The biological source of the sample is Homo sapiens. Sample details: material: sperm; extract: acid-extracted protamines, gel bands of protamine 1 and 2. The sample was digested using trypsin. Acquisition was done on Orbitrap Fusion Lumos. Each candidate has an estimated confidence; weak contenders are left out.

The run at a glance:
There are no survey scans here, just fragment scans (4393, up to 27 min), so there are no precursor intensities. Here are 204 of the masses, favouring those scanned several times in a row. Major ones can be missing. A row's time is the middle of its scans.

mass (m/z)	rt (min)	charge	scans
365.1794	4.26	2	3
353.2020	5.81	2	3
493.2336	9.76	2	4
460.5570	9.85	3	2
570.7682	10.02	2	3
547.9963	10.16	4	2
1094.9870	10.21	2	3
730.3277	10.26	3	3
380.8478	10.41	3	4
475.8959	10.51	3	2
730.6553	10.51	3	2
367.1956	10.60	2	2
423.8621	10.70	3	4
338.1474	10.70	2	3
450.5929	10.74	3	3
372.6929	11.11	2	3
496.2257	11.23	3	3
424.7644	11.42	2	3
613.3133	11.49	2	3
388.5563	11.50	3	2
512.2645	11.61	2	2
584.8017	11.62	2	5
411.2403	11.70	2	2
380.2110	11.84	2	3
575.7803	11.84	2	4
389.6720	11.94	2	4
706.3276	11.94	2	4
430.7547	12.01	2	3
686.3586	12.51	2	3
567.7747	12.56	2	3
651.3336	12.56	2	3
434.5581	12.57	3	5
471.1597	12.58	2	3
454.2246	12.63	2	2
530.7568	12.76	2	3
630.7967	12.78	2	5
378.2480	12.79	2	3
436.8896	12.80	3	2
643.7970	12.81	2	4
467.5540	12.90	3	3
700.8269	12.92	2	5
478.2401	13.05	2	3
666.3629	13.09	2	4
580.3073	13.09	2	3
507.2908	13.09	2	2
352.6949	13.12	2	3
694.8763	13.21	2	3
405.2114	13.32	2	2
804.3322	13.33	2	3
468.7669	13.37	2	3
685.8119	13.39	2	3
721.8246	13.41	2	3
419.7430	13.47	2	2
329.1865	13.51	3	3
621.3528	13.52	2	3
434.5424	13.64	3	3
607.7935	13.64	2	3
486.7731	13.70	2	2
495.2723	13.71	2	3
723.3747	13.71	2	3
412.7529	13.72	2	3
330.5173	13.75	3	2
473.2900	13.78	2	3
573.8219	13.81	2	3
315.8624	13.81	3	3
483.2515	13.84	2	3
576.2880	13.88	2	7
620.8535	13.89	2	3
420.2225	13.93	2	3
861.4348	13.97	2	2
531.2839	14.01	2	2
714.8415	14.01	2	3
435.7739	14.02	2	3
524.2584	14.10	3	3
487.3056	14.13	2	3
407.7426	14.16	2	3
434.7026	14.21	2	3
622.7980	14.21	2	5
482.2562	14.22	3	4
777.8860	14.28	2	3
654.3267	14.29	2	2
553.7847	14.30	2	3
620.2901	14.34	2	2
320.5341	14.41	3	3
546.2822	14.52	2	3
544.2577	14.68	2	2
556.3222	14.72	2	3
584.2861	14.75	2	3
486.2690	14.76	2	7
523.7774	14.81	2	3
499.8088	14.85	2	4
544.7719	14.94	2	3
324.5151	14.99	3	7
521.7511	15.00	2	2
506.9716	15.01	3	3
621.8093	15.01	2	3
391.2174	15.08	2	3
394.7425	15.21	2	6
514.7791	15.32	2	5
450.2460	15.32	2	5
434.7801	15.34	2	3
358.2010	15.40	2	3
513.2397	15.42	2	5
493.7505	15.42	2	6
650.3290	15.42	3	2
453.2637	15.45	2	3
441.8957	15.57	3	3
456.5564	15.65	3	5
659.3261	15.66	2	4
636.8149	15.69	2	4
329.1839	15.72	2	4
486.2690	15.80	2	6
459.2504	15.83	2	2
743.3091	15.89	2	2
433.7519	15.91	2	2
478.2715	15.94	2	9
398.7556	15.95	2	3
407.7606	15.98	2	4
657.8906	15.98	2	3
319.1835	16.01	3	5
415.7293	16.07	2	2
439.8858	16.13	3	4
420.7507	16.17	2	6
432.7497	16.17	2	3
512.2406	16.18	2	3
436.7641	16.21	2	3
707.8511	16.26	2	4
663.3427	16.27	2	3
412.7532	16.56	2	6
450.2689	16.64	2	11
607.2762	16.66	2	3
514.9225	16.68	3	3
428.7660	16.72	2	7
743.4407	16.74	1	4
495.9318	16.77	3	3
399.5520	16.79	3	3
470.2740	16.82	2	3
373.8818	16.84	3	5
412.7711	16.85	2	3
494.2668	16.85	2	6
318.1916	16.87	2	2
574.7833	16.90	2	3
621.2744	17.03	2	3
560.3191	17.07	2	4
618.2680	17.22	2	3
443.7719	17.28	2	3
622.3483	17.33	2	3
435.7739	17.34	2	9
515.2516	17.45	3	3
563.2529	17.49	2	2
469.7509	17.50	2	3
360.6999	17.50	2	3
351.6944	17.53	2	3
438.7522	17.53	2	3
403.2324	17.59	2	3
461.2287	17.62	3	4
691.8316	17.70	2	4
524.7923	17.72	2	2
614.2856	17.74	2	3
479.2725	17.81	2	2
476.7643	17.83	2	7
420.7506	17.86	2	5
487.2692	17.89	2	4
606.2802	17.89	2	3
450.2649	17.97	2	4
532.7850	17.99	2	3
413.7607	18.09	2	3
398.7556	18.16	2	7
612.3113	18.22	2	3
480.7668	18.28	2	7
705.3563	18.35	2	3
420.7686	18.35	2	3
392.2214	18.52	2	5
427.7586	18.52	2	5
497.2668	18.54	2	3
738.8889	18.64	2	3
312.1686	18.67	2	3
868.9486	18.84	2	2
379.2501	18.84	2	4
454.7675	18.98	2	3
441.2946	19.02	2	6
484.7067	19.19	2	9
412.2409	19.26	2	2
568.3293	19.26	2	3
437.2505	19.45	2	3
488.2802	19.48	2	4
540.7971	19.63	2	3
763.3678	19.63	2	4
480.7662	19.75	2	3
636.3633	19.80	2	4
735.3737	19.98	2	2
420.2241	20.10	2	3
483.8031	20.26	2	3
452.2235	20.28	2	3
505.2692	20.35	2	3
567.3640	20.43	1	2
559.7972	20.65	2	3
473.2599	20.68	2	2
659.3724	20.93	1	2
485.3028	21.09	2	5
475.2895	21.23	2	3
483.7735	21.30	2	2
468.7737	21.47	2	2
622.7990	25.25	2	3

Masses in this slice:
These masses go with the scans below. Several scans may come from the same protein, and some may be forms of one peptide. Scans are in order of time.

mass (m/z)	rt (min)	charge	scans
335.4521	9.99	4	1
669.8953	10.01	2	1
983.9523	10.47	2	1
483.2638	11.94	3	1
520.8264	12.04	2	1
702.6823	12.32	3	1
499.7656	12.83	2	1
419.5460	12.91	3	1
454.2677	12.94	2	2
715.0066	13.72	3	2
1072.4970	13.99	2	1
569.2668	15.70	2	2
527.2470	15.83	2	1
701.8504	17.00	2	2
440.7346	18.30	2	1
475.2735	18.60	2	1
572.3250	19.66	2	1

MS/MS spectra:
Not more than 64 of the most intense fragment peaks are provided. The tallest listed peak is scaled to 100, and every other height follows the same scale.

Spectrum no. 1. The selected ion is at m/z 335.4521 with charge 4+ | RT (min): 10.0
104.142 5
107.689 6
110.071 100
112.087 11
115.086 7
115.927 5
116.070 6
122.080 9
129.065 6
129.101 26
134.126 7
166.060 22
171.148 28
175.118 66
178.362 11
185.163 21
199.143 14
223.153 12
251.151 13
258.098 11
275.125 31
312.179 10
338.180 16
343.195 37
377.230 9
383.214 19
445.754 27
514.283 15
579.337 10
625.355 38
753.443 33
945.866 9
Potential peptides:
1. VVIHHKGGKAHR, 99%
Peak assignments:
Imm-H 110.07
y1+ 175.12
y6+ 625.36
y9+++ 343.20
y7+ 753.44
internal HH 275.13
a2+ 171.15
y8++ 445.75
y3+ 383.21
y9++ 514.28
b2+ 199.14
internal IH 251.15
internal IH-CO 223.15
Imm-R-NH3 112.09
y2+ 312.18
y7++ 377.23

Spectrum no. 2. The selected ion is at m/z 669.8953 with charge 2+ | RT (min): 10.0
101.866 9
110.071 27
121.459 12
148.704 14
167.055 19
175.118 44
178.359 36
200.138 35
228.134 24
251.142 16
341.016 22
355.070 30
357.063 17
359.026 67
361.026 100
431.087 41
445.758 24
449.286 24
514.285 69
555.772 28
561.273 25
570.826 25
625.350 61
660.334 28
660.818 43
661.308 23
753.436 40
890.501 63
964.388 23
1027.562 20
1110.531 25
The same neutral mass as scan 1, in a different charge state and at about the same time. Shared peaks include scan 1's y1+, y6+, y7+, y8++ and y9++.
Potential peptides:
1. VVIHHKGGKAHR, 99%
Peak assignments:
y9++ 514.29
y8+ 890.50
y6+ 625.35
y1+ 175.12
y7+ 753.44
Imm-H 110.07
y10++ 570.83
y8++ 445.76
b4+ 449.29
y9+ 1027.56

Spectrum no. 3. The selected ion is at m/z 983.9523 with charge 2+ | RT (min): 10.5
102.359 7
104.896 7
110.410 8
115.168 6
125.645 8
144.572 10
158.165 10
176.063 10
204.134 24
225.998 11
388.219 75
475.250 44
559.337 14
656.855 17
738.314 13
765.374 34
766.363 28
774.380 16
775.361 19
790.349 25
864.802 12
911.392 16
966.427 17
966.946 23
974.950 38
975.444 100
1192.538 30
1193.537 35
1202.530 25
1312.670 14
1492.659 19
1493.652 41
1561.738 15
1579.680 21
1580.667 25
Potential peptides:
1. AHRGTQNPSQDQGN(+0.98)SPSGK, 80%
Peak assignments:
precursor-NH3++ 975.44
y4+ 388.22
y5+ 475.25
precursor-H2O++ 974.95
b11+ M+1 1193.54
b7+ 765.37
b11+ 1192.54
b15++ 790.35
y12+ 1202.53
y2+ 204.13
b15+ 1579.68
y8+ 775.36
b14+ 1492.66
b14-NH3++ 738.31

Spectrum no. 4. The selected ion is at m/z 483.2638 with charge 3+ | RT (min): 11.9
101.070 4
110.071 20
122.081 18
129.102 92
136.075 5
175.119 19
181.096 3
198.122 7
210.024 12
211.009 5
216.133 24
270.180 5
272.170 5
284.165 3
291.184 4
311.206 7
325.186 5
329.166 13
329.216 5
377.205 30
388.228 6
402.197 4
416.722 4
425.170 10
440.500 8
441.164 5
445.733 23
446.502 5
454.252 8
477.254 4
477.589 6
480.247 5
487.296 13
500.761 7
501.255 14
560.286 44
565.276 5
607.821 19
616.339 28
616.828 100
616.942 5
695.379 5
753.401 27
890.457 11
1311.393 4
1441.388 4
Potential peptides:
1. SKLTQHHEVNVR, 99%
Peak assignments:
y10++ 616.83
y9++ 560.29
y6++ 377.21
y5+ 616.34
y6+ 753.40
b2+ 216.13
y7++ 445.73
Imm-H 110.07
y10-H2O++ 607.82
y1+ 175.12
y8-NH3++ 501.26
y4+ 487.30
y7+ 890.46
y11+++ 454.25
b3-H2O+ 311.21
b2-H2O+ 198.12
y8-H2O++ 500.76
precursor-NH3+++ 477.59
y3+ 388.23
b3+ 329.22
b6+ 695.38
precursor-H2O+++ 477.25
Imm-Q 101.07
b7++ 416.72

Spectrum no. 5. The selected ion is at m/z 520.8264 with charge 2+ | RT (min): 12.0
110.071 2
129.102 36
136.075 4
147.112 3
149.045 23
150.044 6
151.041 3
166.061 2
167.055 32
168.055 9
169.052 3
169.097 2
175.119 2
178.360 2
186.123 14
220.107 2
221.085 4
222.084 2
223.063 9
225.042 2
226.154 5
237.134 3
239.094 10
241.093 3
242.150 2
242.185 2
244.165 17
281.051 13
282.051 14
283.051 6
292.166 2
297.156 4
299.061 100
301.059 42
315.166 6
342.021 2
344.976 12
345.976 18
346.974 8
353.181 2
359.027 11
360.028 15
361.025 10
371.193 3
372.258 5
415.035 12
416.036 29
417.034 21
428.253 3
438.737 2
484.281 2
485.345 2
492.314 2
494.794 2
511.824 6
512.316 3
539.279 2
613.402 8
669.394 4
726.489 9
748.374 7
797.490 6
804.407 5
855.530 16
Potential peptides:
1. GKEIQLKPK, 99%
Peak assignments:
y1-H2O+ 129.10
y2+ 244.17
y7+ 855.53
b2+ 186.12
y6+ 726.49
y5+ 613.40
b7+ 797.49
b3+ 315.17
precursor-H2O++ 511.82
y3+ 372.26
y2-H2O+ 226.15
b3-H2O+ 297.16
b6+ 669.39
precursor-NH3++ 512.32
y1+ 147.11
b4+ 428.25
y4+ 485.35
y8++ 492.31
b5-NH3+ 539.28
b2-NH3+ 169.10

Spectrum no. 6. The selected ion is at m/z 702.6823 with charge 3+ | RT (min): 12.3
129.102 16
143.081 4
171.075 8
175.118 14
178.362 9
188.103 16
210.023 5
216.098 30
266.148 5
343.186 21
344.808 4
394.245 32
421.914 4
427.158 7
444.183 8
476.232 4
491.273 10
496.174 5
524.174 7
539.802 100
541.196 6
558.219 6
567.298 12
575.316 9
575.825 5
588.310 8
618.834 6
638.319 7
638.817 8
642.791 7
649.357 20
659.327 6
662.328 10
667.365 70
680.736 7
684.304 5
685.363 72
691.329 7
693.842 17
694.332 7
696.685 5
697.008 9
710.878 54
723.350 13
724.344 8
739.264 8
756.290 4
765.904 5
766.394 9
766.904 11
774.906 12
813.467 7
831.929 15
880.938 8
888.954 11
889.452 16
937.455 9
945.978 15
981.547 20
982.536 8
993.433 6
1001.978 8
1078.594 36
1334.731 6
Potential peptides:
1. NTNNNQSPSAPPAKPPSTQR, 99%
Peak assignments:
y10++ 539.80
y6+ 685.36
y13++ 667.37
y14++ 710.88
y10+ 1078.59
internal PPAK 394.25
b2+ 216.10
y6++ 343.19
y9+ 981.55
a2+ 188.10
y17++ M+1 889.45
y18++ 945.98
y16++ 831.93
y1+ 175.12
y15++ 774.91
y17++ 888.95
y9++ 491.27
y15-NH3++ 766.39
y11++ 575.32
y18-NH3++ 937.46
precursor-NH3+++ 697.01
b4+ 444.18
y5+ 588.31
b4-NH3+ 427.16
y7+ 813.47
b5-NH3+ 541.20
y12++ 618.83
b5+ 558.22
y15-H2O++ 765.90
precursor-H2O+++ 696.69
internal APP 266.15
b7-NH3+ 756.29

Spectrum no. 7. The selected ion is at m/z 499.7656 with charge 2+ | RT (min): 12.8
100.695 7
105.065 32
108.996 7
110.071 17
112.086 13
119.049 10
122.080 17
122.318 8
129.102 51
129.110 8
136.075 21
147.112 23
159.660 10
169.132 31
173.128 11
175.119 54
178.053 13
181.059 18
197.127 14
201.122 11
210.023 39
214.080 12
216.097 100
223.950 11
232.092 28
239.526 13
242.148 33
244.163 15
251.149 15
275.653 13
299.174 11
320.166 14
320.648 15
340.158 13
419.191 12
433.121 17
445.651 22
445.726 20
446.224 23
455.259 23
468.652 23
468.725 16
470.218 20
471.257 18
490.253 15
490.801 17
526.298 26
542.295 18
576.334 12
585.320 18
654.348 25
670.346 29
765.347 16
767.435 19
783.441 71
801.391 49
Potential peptides:
1. SQIQAP(+15.99)NPK, 55%
2. SQIQAPNP(+15.99)K, 15%
Peak assignments for the first candidate:
b2+ 216.10
y7+ 783.44
y1-H2O+ 129.10
y6+ 670.35
y1+ 147.11
y5+ 542.30
y4+ 471.26
y2+ 244.16

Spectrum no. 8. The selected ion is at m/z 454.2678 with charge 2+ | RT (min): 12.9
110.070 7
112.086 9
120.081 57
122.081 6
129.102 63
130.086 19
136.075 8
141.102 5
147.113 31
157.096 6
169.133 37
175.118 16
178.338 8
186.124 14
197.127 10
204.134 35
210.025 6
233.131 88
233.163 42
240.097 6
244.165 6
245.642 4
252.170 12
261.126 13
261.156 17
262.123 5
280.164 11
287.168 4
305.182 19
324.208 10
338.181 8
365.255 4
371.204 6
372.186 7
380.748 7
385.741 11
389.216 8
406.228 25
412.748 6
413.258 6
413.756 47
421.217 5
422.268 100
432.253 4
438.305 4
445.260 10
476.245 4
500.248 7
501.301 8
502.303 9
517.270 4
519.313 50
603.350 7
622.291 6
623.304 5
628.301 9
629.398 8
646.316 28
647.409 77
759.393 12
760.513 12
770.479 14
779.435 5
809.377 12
Potential peptides:
1. M(+15.99)IKLTTGK, 99%
Peak assignments:
precursor-CH4SO++ 422.27
a2+ 233.13
y6+ 647.41
y1-H2O+ 129.10
y5+ 519.31
y2+ 204.13
y1+ 147.11
y4+ 406.23
y3+ 305.18
y1-NH3+ 130.09
y2-H2O+ 186.12
b2+ 261.13
y6++ 324.21
b2-CH4SO+ 197.13
precursor-H2O++ 445.26
b4+ 502.30
y6-H2O+ 629.40
b3+ 389.22
y5-H2O+ 501.30
b5+ 603.35
y7++ 380.75
b4-CH4SO+ 438.31
y3-H2O+ 287.17

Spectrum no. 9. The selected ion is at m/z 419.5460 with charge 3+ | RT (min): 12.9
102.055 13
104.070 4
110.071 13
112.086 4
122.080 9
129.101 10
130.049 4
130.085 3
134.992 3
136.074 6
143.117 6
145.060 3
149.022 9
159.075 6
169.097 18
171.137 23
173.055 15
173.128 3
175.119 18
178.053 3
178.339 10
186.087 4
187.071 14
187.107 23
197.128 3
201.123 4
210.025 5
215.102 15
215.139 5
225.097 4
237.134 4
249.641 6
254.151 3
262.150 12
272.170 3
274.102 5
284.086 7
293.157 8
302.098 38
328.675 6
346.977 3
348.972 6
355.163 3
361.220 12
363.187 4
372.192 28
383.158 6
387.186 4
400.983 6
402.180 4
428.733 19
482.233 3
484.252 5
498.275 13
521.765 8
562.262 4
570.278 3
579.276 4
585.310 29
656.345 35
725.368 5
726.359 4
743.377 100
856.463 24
Potential peptides:
1. VDGEISASHVSR, 99%
Peak assignments:
y7+ 743.38
internal DGE 302.10
y6+ 656.35
y5+ 585.31
y7++ 372.19
y8+ 856.46
a2+ 187.11
y8++ 428.73
y1+ 175.12
b2+ 215.10
internal DG 173.06
internal GE 187.07
Imm-H 110.07
y4+ 498.28
Imm-E 102.06
y3+ 361.22
y2+ 262.15
y5++ 293.16
y10++ 521.77
internal DGE-H2O 284.09
b4-H2O+ 383.16
y4++ 249.64
internal SA 159.08
y6++ 328.68
y7-H2O+ 725.37
y9-H2O++ 484.25
Imm-R-NH3 112.09
y7-NH3+ 726.36
internal IS 201.12
internal HV 237.13
internal SH 225.10
internal GEIS 387.19
y7-H2O++ 363.19
y11++ 579.28
y11-H2O++ 570.28
internal IS-CO 173.13
internal DG-CO 145.06

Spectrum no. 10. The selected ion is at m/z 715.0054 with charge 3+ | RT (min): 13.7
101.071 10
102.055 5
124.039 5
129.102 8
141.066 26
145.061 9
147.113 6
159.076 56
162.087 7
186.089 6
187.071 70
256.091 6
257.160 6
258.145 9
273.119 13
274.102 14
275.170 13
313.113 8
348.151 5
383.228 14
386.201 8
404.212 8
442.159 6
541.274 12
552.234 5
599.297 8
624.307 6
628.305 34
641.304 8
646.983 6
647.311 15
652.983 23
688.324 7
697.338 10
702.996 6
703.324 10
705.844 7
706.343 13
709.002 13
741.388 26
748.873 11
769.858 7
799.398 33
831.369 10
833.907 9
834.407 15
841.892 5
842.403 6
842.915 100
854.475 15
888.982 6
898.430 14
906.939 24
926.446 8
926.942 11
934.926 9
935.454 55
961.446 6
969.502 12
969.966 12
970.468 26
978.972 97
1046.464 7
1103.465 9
Potential peptides:
1. GESGQSTNREQDLLSHEQK, 99%
Peak assignments:
y14++ 842.92
y17++ 978.97
b2+ 187.07
a2+ 159.08
y16++ 935.45
y5+ 628.31
y13++ 799.40
y6+ 741.39
y17-NH3++ 970.47
y15++ 906.94
y17+++ 652.98
y14-NH3++ 834.41
y7+ 854.48
b3+ 274.10
y15-NH3++ 898.43
precursor-H2O+++ 709.00
internal SGQ 273.12
y2+ 275.17
y8+ 969.50
y17-H2O++ 969.97
y4+ 541.27
y12++ 748.87
y16-NH3++ 926.94
Imm-Q 101.07
y14-H2O++ 833.91
b17++ 934.93
y2-NH3+ 258.15
internal SG 145.06
y3+ 404.21
y1-H2O+ 129.10
y3-H2O+ 386.20
b4-H2O+ 313.11
y16-H2O++ 926.45
b10+ 1046.46
b3-H2O+ 256.09
b5-NH3+ 442.16
y1+ 147.11
y2-H2O+ 257.16
internal GQ 186.09
Imm-E 102.06

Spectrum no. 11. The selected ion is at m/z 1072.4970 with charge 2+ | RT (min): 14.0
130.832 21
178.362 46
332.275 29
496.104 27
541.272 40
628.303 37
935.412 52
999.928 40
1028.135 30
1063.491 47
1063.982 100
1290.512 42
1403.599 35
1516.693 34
Potential peptides:
1. GESGQSTN(+0.98)REQDLLSHEQK, 40%
2. GESGQSTNREQ(+0.98)DLLSHEQK, 20%
3. GESGQ(+0.98)STNREQDLLSHEQK, 20%
Peak assignments for the first candidate:
precursor-NH3++ 1063.98
b17++ 935.41
precursor-H2O++ 1063.49
b12+ 1290.51
y4+ 541.27
y5+ 628.30
b13+ 1403.60
b14+ 1516.69

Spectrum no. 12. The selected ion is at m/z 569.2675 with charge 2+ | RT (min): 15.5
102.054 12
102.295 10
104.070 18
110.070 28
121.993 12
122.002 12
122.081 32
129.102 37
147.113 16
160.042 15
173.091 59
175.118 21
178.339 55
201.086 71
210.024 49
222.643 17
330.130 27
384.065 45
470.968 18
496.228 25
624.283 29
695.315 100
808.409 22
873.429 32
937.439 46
Potential peptides:
1. AEELAQM(+15.99)W(+15.99)K, 90%
Peak assignments:
y5+ 695.32
b2+ 201.09
a2+ 173.09
y7+ 937.44
y1-H2O+ 129.10
y4+ 624.28
b3+ 330.13
y3+ 496.23
y6+ 808.41
y1+ 147.11
Imm-E 102.05

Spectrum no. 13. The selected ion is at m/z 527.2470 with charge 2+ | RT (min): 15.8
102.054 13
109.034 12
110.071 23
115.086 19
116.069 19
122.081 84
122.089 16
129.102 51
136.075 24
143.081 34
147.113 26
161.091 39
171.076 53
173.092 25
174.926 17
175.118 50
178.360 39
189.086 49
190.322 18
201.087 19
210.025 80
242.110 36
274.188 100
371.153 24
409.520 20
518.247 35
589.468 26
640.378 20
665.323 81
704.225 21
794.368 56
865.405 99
Potential peptides:
1. STAEFQ(+0.98)DVR, 95%
Peak assignments:
y2+ 274.19
y7+ 865.41
y5+ 665.32
y6+ 794.37
b2-H2O+ 171.08
y1+ 175.12
b2+ 189.09
a2+ 161.09
b3-H2O+ 242.11
y4+ 518.25
internal TA 173.09
b4-H2O+ 371.15
internal AE 201.09
Imm-E 102.05

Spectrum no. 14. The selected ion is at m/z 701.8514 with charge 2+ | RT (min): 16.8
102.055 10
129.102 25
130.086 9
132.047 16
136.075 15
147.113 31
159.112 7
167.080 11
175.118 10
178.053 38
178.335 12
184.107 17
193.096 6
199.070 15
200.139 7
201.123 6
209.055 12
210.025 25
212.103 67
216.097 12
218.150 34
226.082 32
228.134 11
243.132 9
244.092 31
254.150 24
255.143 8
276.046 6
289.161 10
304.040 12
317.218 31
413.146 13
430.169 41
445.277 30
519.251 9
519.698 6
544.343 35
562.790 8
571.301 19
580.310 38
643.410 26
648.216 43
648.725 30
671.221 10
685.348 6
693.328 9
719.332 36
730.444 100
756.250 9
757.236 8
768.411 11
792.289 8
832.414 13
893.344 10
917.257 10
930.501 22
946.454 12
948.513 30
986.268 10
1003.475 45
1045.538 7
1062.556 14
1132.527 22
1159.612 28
Potential peptides:
1. ENPNW(+31.99)SVVQVAK, 90%
Peak assignments:
y7+ 730.44
internal NP 212.10
internal PNW(+31.99) 430.17
y10++ 580.31
y5+ 544.34
y2+ 218.15
b2-H2O+ 226.08
y3+ 317.22
b2+ 244.09
y1+ 147.11
y8+ 948.51
y4+ 445.28
y10+ 1159.61
y6+ 643.41
y1-H2O+ 129.10
y8-H2O+ 930.50
y10-H2O++ 571.30
internal NP-CO 184.11
y9+ 1062.56
a2+ 216.10
internal VQ 228.13
a1+ 102.06
y1-NH3+ 130.09
y2-H2O+ 200.14
y9-NH3+ 1045.54
y2-NH3+ 201.12

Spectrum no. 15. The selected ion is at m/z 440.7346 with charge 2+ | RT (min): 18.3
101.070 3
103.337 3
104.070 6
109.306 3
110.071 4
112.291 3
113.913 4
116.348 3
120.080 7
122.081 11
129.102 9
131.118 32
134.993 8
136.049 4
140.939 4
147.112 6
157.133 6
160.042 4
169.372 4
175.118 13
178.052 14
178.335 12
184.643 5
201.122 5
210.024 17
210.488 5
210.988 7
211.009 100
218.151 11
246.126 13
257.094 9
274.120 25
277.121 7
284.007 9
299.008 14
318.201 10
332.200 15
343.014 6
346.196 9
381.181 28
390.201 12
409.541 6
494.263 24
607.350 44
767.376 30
Potential peptides:
1. LC(+57.02)LIM(+31.99)AK, 90%
Peak assignments:
y5+ 607.35
y6+ 767.38
y3+ 381.18
b2+ 274.12
y4+ 494.26
a2+ 246.13
y2+ 218.15
y1-H2O+ 129.10
y1+ 147.11
y2-NH3+ 201.12

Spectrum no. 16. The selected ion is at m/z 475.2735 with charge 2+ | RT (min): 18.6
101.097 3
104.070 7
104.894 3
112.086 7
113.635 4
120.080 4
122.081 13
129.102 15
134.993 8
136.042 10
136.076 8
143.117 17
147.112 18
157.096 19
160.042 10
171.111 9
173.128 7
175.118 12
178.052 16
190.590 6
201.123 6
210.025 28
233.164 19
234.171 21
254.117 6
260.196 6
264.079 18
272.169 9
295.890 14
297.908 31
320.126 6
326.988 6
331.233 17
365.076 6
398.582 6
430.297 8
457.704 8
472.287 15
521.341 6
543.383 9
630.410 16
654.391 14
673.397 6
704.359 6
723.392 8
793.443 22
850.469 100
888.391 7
Potential peptides:
1. VGM(+31.99)SLVALK, 90%
Peak assignments:
y8+ 850.47
y7+ 793.44
b2+ 157.10
y1+ 147.11
y3+ 331.23
y6+ 630.41
a2+ 129.10
y5+ 543.38
y4+ 430.30
b3+ 320.13
y2+ 260.20

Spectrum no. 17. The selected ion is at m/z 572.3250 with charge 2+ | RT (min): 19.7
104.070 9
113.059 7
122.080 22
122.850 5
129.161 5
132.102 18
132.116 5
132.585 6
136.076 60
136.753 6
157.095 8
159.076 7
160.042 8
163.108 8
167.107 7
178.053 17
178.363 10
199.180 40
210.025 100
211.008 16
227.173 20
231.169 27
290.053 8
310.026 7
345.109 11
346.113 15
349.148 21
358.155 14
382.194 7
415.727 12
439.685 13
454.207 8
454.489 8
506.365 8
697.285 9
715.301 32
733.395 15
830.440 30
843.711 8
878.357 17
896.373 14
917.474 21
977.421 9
Potential peptides:
1. LLSPPIM(+31.99)VNK, 35%
Peak assignments:
a2+ 199.18
y7+ 830.44
y8+ 917.47
b2+ 227.17
y6+ 733.40
y7++ 415.73

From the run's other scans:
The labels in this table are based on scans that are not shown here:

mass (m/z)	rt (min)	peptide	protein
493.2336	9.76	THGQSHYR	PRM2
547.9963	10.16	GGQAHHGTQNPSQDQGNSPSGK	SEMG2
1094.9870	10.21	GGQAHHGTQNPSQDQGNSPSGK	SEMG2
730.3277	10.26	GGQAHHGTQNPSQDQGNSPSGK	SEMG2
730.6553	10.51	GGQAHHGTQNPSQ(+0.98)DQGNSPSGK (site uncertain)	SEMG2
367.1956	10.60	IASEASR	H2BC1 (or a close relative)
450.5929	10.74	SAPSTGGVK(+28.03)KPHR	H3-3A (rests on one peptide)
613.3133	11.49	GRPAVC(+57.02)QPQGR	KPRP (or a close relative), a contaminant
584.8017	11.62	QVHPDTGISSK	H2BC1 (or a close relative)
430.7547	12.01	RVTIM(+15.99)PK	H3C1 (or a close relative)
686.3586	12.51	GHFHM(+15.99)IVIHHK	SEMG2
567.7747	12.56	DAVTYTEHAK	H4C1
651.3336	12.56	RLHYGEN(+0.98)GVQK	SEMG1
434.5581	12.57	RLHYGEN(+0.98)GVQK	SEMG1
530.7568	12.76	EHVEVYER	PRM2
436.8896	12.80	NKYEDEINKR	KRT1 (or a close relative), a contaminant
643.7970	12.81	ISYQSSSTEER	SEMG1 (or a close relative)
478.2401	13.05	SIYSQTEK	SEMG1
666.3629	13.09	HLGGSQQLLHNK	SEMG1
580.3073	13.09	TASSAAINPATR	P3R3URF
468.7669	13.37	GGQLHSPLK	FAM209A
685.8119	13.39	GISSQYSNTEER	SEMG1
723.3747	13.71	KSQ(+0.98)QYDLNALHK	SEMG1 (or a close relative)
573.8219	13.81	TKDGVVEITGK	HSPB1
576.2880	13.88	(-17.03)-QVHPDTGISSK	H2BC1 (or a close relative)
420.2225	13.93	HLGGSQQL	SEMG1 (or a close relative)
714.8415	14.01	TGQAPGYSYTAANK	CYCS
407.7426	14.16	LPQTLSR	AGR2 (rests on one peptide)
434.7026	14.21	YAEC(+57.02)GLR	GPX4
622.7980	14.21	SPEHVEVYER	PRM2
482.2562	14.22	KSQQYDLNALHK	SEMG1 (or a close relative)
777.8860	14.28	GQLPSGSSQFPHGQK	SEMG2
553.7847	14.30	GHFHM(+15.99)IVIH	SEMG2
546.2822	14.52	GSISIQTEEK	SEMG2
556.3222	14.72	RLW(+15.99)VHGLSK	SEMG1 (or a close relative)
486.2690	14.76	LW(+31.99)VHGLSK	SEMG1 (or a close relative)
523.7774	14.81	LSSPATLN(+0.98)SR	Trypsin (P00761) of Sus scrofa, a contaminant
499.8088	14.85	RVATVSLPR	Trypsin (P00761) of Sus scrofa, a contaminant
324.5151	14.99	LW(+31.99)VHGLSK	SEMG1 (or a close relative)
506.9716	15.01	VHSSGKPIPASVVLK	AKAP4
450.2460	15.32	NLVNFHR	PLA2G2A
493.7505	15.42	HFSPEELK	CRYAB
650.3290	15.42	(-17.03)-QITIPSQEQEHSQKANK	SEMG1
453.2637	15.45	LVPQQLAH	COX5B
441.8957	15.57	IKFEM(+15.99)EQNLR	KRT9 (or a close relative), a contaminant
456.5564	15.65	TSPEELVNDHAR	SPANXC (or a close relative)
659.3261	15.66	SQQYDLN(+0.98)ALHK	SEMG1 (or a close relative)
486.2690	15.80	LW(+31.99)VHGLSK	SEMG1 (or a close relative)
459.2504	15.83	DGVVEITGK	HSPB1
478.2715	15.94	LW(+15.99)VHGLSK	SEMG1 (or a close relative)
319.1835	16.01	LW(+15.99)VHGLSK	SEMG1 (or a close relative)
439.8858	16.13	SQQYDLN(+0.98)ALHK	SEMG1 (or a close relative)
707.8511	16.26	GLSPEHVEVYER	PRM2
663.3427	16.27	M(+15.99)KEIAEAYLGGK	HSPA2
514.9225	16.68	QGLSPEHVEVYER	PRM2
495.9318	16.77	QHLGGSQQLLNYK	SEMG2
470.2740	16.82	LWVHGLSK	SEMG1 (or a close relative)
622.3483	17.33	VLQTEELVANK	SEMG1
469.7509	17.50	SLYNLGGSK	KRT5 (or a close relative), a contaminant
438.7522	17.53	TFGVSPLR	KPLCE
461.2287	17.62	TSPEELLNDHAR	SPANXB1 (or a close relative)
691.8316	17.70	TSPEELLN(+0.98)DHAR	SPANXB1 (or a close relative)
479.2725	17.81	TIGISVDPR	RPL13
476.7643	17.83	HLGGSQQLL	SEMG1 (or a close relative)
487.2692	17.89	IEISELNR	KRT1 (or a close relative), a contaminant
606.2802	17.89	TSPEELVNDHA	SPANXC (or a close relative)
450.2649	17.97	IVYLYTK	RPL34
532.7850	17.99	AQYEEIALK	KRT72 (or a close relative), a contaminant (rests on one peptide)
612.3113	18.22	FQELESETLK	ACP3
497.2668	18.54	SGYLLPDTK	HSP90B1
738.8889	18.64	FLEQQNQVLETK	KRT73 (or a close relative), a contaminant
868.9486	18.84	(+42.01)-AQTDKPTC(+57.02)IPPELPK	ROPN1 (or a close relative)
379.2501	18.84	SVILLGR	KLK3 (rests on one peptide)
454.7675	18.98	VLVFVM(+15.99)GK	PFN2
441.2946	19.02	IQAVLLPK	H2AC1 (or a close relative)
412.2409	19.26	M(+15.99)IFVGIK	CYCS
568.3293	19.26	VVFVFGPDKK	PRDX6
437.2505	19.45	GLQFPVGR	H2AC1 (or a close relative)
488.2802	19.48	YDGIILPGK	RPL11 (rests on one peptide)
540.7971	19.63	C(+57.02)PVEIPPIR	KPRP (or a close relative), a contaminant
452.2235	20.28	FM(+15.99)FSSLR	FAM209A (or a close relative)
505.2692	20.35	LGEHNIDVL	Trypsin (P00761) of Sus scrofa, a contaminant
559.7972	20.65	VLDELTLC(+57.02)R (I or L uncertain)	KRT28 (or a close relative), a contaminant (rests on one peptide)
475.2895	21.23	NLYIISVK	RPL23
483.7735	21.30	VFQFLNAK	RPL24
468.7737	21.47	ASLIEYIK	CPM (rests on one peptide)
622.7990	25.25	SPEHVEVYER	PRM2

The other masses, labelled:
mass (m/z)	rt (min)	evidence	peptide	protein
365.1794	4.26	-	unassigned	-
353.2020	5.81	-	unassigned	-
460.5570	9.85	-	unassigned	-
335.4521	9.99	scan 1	VVIHHKGGKAHR	SEMG1
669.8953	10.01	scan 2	VVIHHKGGKAHR	SEMG1
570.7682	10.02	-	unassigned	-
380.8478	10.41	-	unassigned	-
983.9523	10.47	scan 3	AHRGTQNPSQDQGN(+0.98)SPSGK (uncertain)	SEMG1, if the peptide is right
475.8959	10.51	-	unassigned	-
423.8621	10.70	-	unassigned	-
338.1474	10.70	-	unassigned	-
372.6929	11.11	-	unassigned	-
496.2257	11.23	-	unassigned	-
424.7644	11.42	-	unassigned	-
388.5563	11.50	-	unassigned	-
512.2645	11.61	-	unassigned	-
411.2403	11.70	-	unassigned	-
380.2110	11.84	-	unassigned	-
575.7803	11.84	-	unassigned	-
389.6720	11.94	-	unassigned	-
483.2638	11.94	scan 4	SKLTQHHEVNVR	H1-6
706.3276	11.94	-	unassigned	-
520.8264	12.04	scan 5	GKEIQLKPK	HMGB4
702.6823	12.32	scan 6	NTNNNQSPSAPPAKPPSTQR	AKAP4
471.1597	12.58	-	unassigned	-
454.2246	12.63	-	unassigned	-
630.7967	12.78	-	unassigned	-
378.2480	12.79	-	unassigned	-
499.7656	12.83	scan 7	SQIQAP(+15.99)NPK (uncertain)	SEMG1, if the peptide is right
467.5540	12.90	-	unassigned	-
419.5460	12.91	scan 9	VDGEISASHVSR	ROPN1
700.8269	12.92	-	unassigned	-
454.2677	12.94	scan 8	M(+15.99)IKLTTGK	PLA2G2A
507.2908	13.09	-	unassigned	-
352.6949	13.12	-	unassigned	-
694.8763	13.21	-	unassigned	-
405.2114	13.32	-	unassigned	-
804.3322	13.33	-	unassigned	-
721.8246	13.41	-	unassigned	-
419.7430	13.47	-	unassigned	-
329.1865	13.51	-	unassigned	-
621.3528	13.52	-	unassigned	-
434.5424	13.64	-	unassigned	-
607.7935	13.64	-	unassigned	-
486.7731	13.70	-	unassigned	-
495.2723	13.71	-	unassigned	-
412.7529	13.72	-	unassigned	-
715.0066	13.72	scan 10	GESGQSTNREQDLLSHEQK	SEMG1
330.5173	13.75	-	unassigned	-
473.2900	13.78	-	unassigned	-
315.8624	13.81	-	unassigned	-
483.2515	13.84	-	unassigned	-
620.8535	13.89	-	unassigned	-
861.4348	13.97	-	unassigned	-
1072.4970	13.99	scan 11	GESGQSTN(+0.98)REQDLLSHEQK (site uncertain)	SEMG1
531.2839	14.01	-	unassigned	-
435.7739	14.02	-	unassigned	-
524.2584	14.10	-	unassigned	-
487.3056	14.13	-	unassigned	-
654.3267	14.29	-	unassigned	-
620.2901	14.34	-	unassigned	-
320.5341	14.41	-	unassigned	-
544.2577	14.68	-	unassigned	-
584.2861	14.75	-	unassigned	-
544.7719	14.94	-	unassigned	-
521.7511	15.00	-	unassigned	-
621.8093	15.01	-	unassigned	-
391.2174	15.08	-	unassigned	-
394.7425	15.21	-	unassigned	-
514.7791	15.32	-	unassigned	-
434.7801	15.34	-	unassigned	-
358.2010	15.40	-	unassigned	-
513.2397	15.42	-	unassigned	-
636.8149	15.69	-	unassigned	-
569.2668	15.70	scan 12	AEELAQM(+15.99)W(+15.99)K	ROPN1 (or a close relative)
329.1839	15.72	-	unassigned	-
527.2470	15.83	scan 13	STAEFQ(+0.98)DVR	AKAP3
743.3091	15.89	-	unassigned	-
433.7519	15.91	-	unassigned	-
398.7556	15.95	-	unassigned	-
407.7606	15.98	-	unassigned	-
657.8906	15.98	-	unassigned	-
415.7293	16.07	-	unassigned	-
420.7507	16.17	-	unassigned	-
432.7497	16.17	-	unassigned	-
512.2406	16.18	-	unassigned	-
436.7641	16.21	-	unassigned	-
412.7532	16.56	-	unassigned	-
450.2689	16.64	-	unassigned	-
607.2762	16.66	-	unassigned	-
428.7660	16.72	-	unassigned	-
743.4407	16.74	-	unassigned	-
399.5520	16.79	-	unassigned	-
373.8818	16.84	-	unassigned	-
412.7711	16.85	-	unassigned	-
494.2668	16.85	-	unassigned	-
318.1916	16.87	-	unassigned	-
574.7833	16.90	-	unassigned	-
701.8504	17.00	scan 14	ENPNW(+31.99)SVVQVAK	HMGB4
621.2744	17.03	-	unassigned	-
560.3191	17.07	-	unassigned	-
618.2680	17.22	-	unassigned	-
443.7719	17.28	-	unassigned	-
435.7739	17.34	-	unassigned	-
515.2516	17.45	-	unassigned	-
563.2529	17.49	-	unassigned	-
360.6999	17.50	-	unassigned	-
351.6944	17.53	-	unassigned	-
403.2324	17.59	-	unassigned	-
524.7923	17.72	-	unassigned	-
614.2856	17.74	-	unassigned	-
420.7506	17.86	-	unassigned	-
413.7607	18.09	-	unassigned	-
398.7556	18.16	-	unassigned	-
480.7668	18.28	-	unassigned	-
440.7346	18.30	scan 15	LC(+57.02)LIM(+31.99)AK	AKAP4
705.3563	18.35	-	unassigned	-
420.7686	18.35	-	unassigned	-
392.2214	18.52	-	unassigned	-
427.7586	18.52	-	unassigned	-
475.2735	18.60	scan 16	VGM(+31.99)SLVALK	H1-6
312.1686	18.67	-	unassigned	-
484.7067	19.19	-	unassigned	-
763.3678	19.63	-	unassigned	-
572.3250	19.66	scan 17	LLSPPIM(+31.99)VNK (only a guess)	IQCN, if the peptide is right
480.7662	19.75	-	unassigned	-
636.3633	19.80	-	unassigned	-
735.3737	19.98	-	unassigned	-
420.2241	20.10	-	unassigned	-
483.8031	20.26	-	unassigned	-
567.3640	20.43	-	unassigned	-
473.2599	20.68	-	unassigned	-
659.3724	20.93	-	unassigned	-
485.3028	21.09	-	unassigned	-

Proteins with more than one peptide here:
- Scans 1, 2, 10 and 11: 2 peptides of Semenogelin-1 (SEMG1, P04279). These scans cover residues 126-137 and 405-423 of its 462 residues. Scans 3 and 7 may belong here too.
- Scans 4 and 16: 2 peptides of Histone H1t (H1-6, P22492). These scans cover residues 59-67 and 190-201 of its 207 residues.
- Scans 5 and 14: 2 peptides of High mobility group protein B4 (HMGB4, Q8WW32). These scans cover residues 2-10 and 114-125 of its 186 residues.
- Scans 6 and 15: 2 peptides of A-kinase anchor protein 4 (AKAP4, Q5JQC9). These scans cover residues 184-203 and 707-713 of its 854 residues.
- Scans 9 and 12: 2 peptides of Ropporin-1A (ROPN1, Q9HAT0). These scans cover residues 87-95 and 171-182 of its 212 residues. 1 of the peptides could also come from a close relative.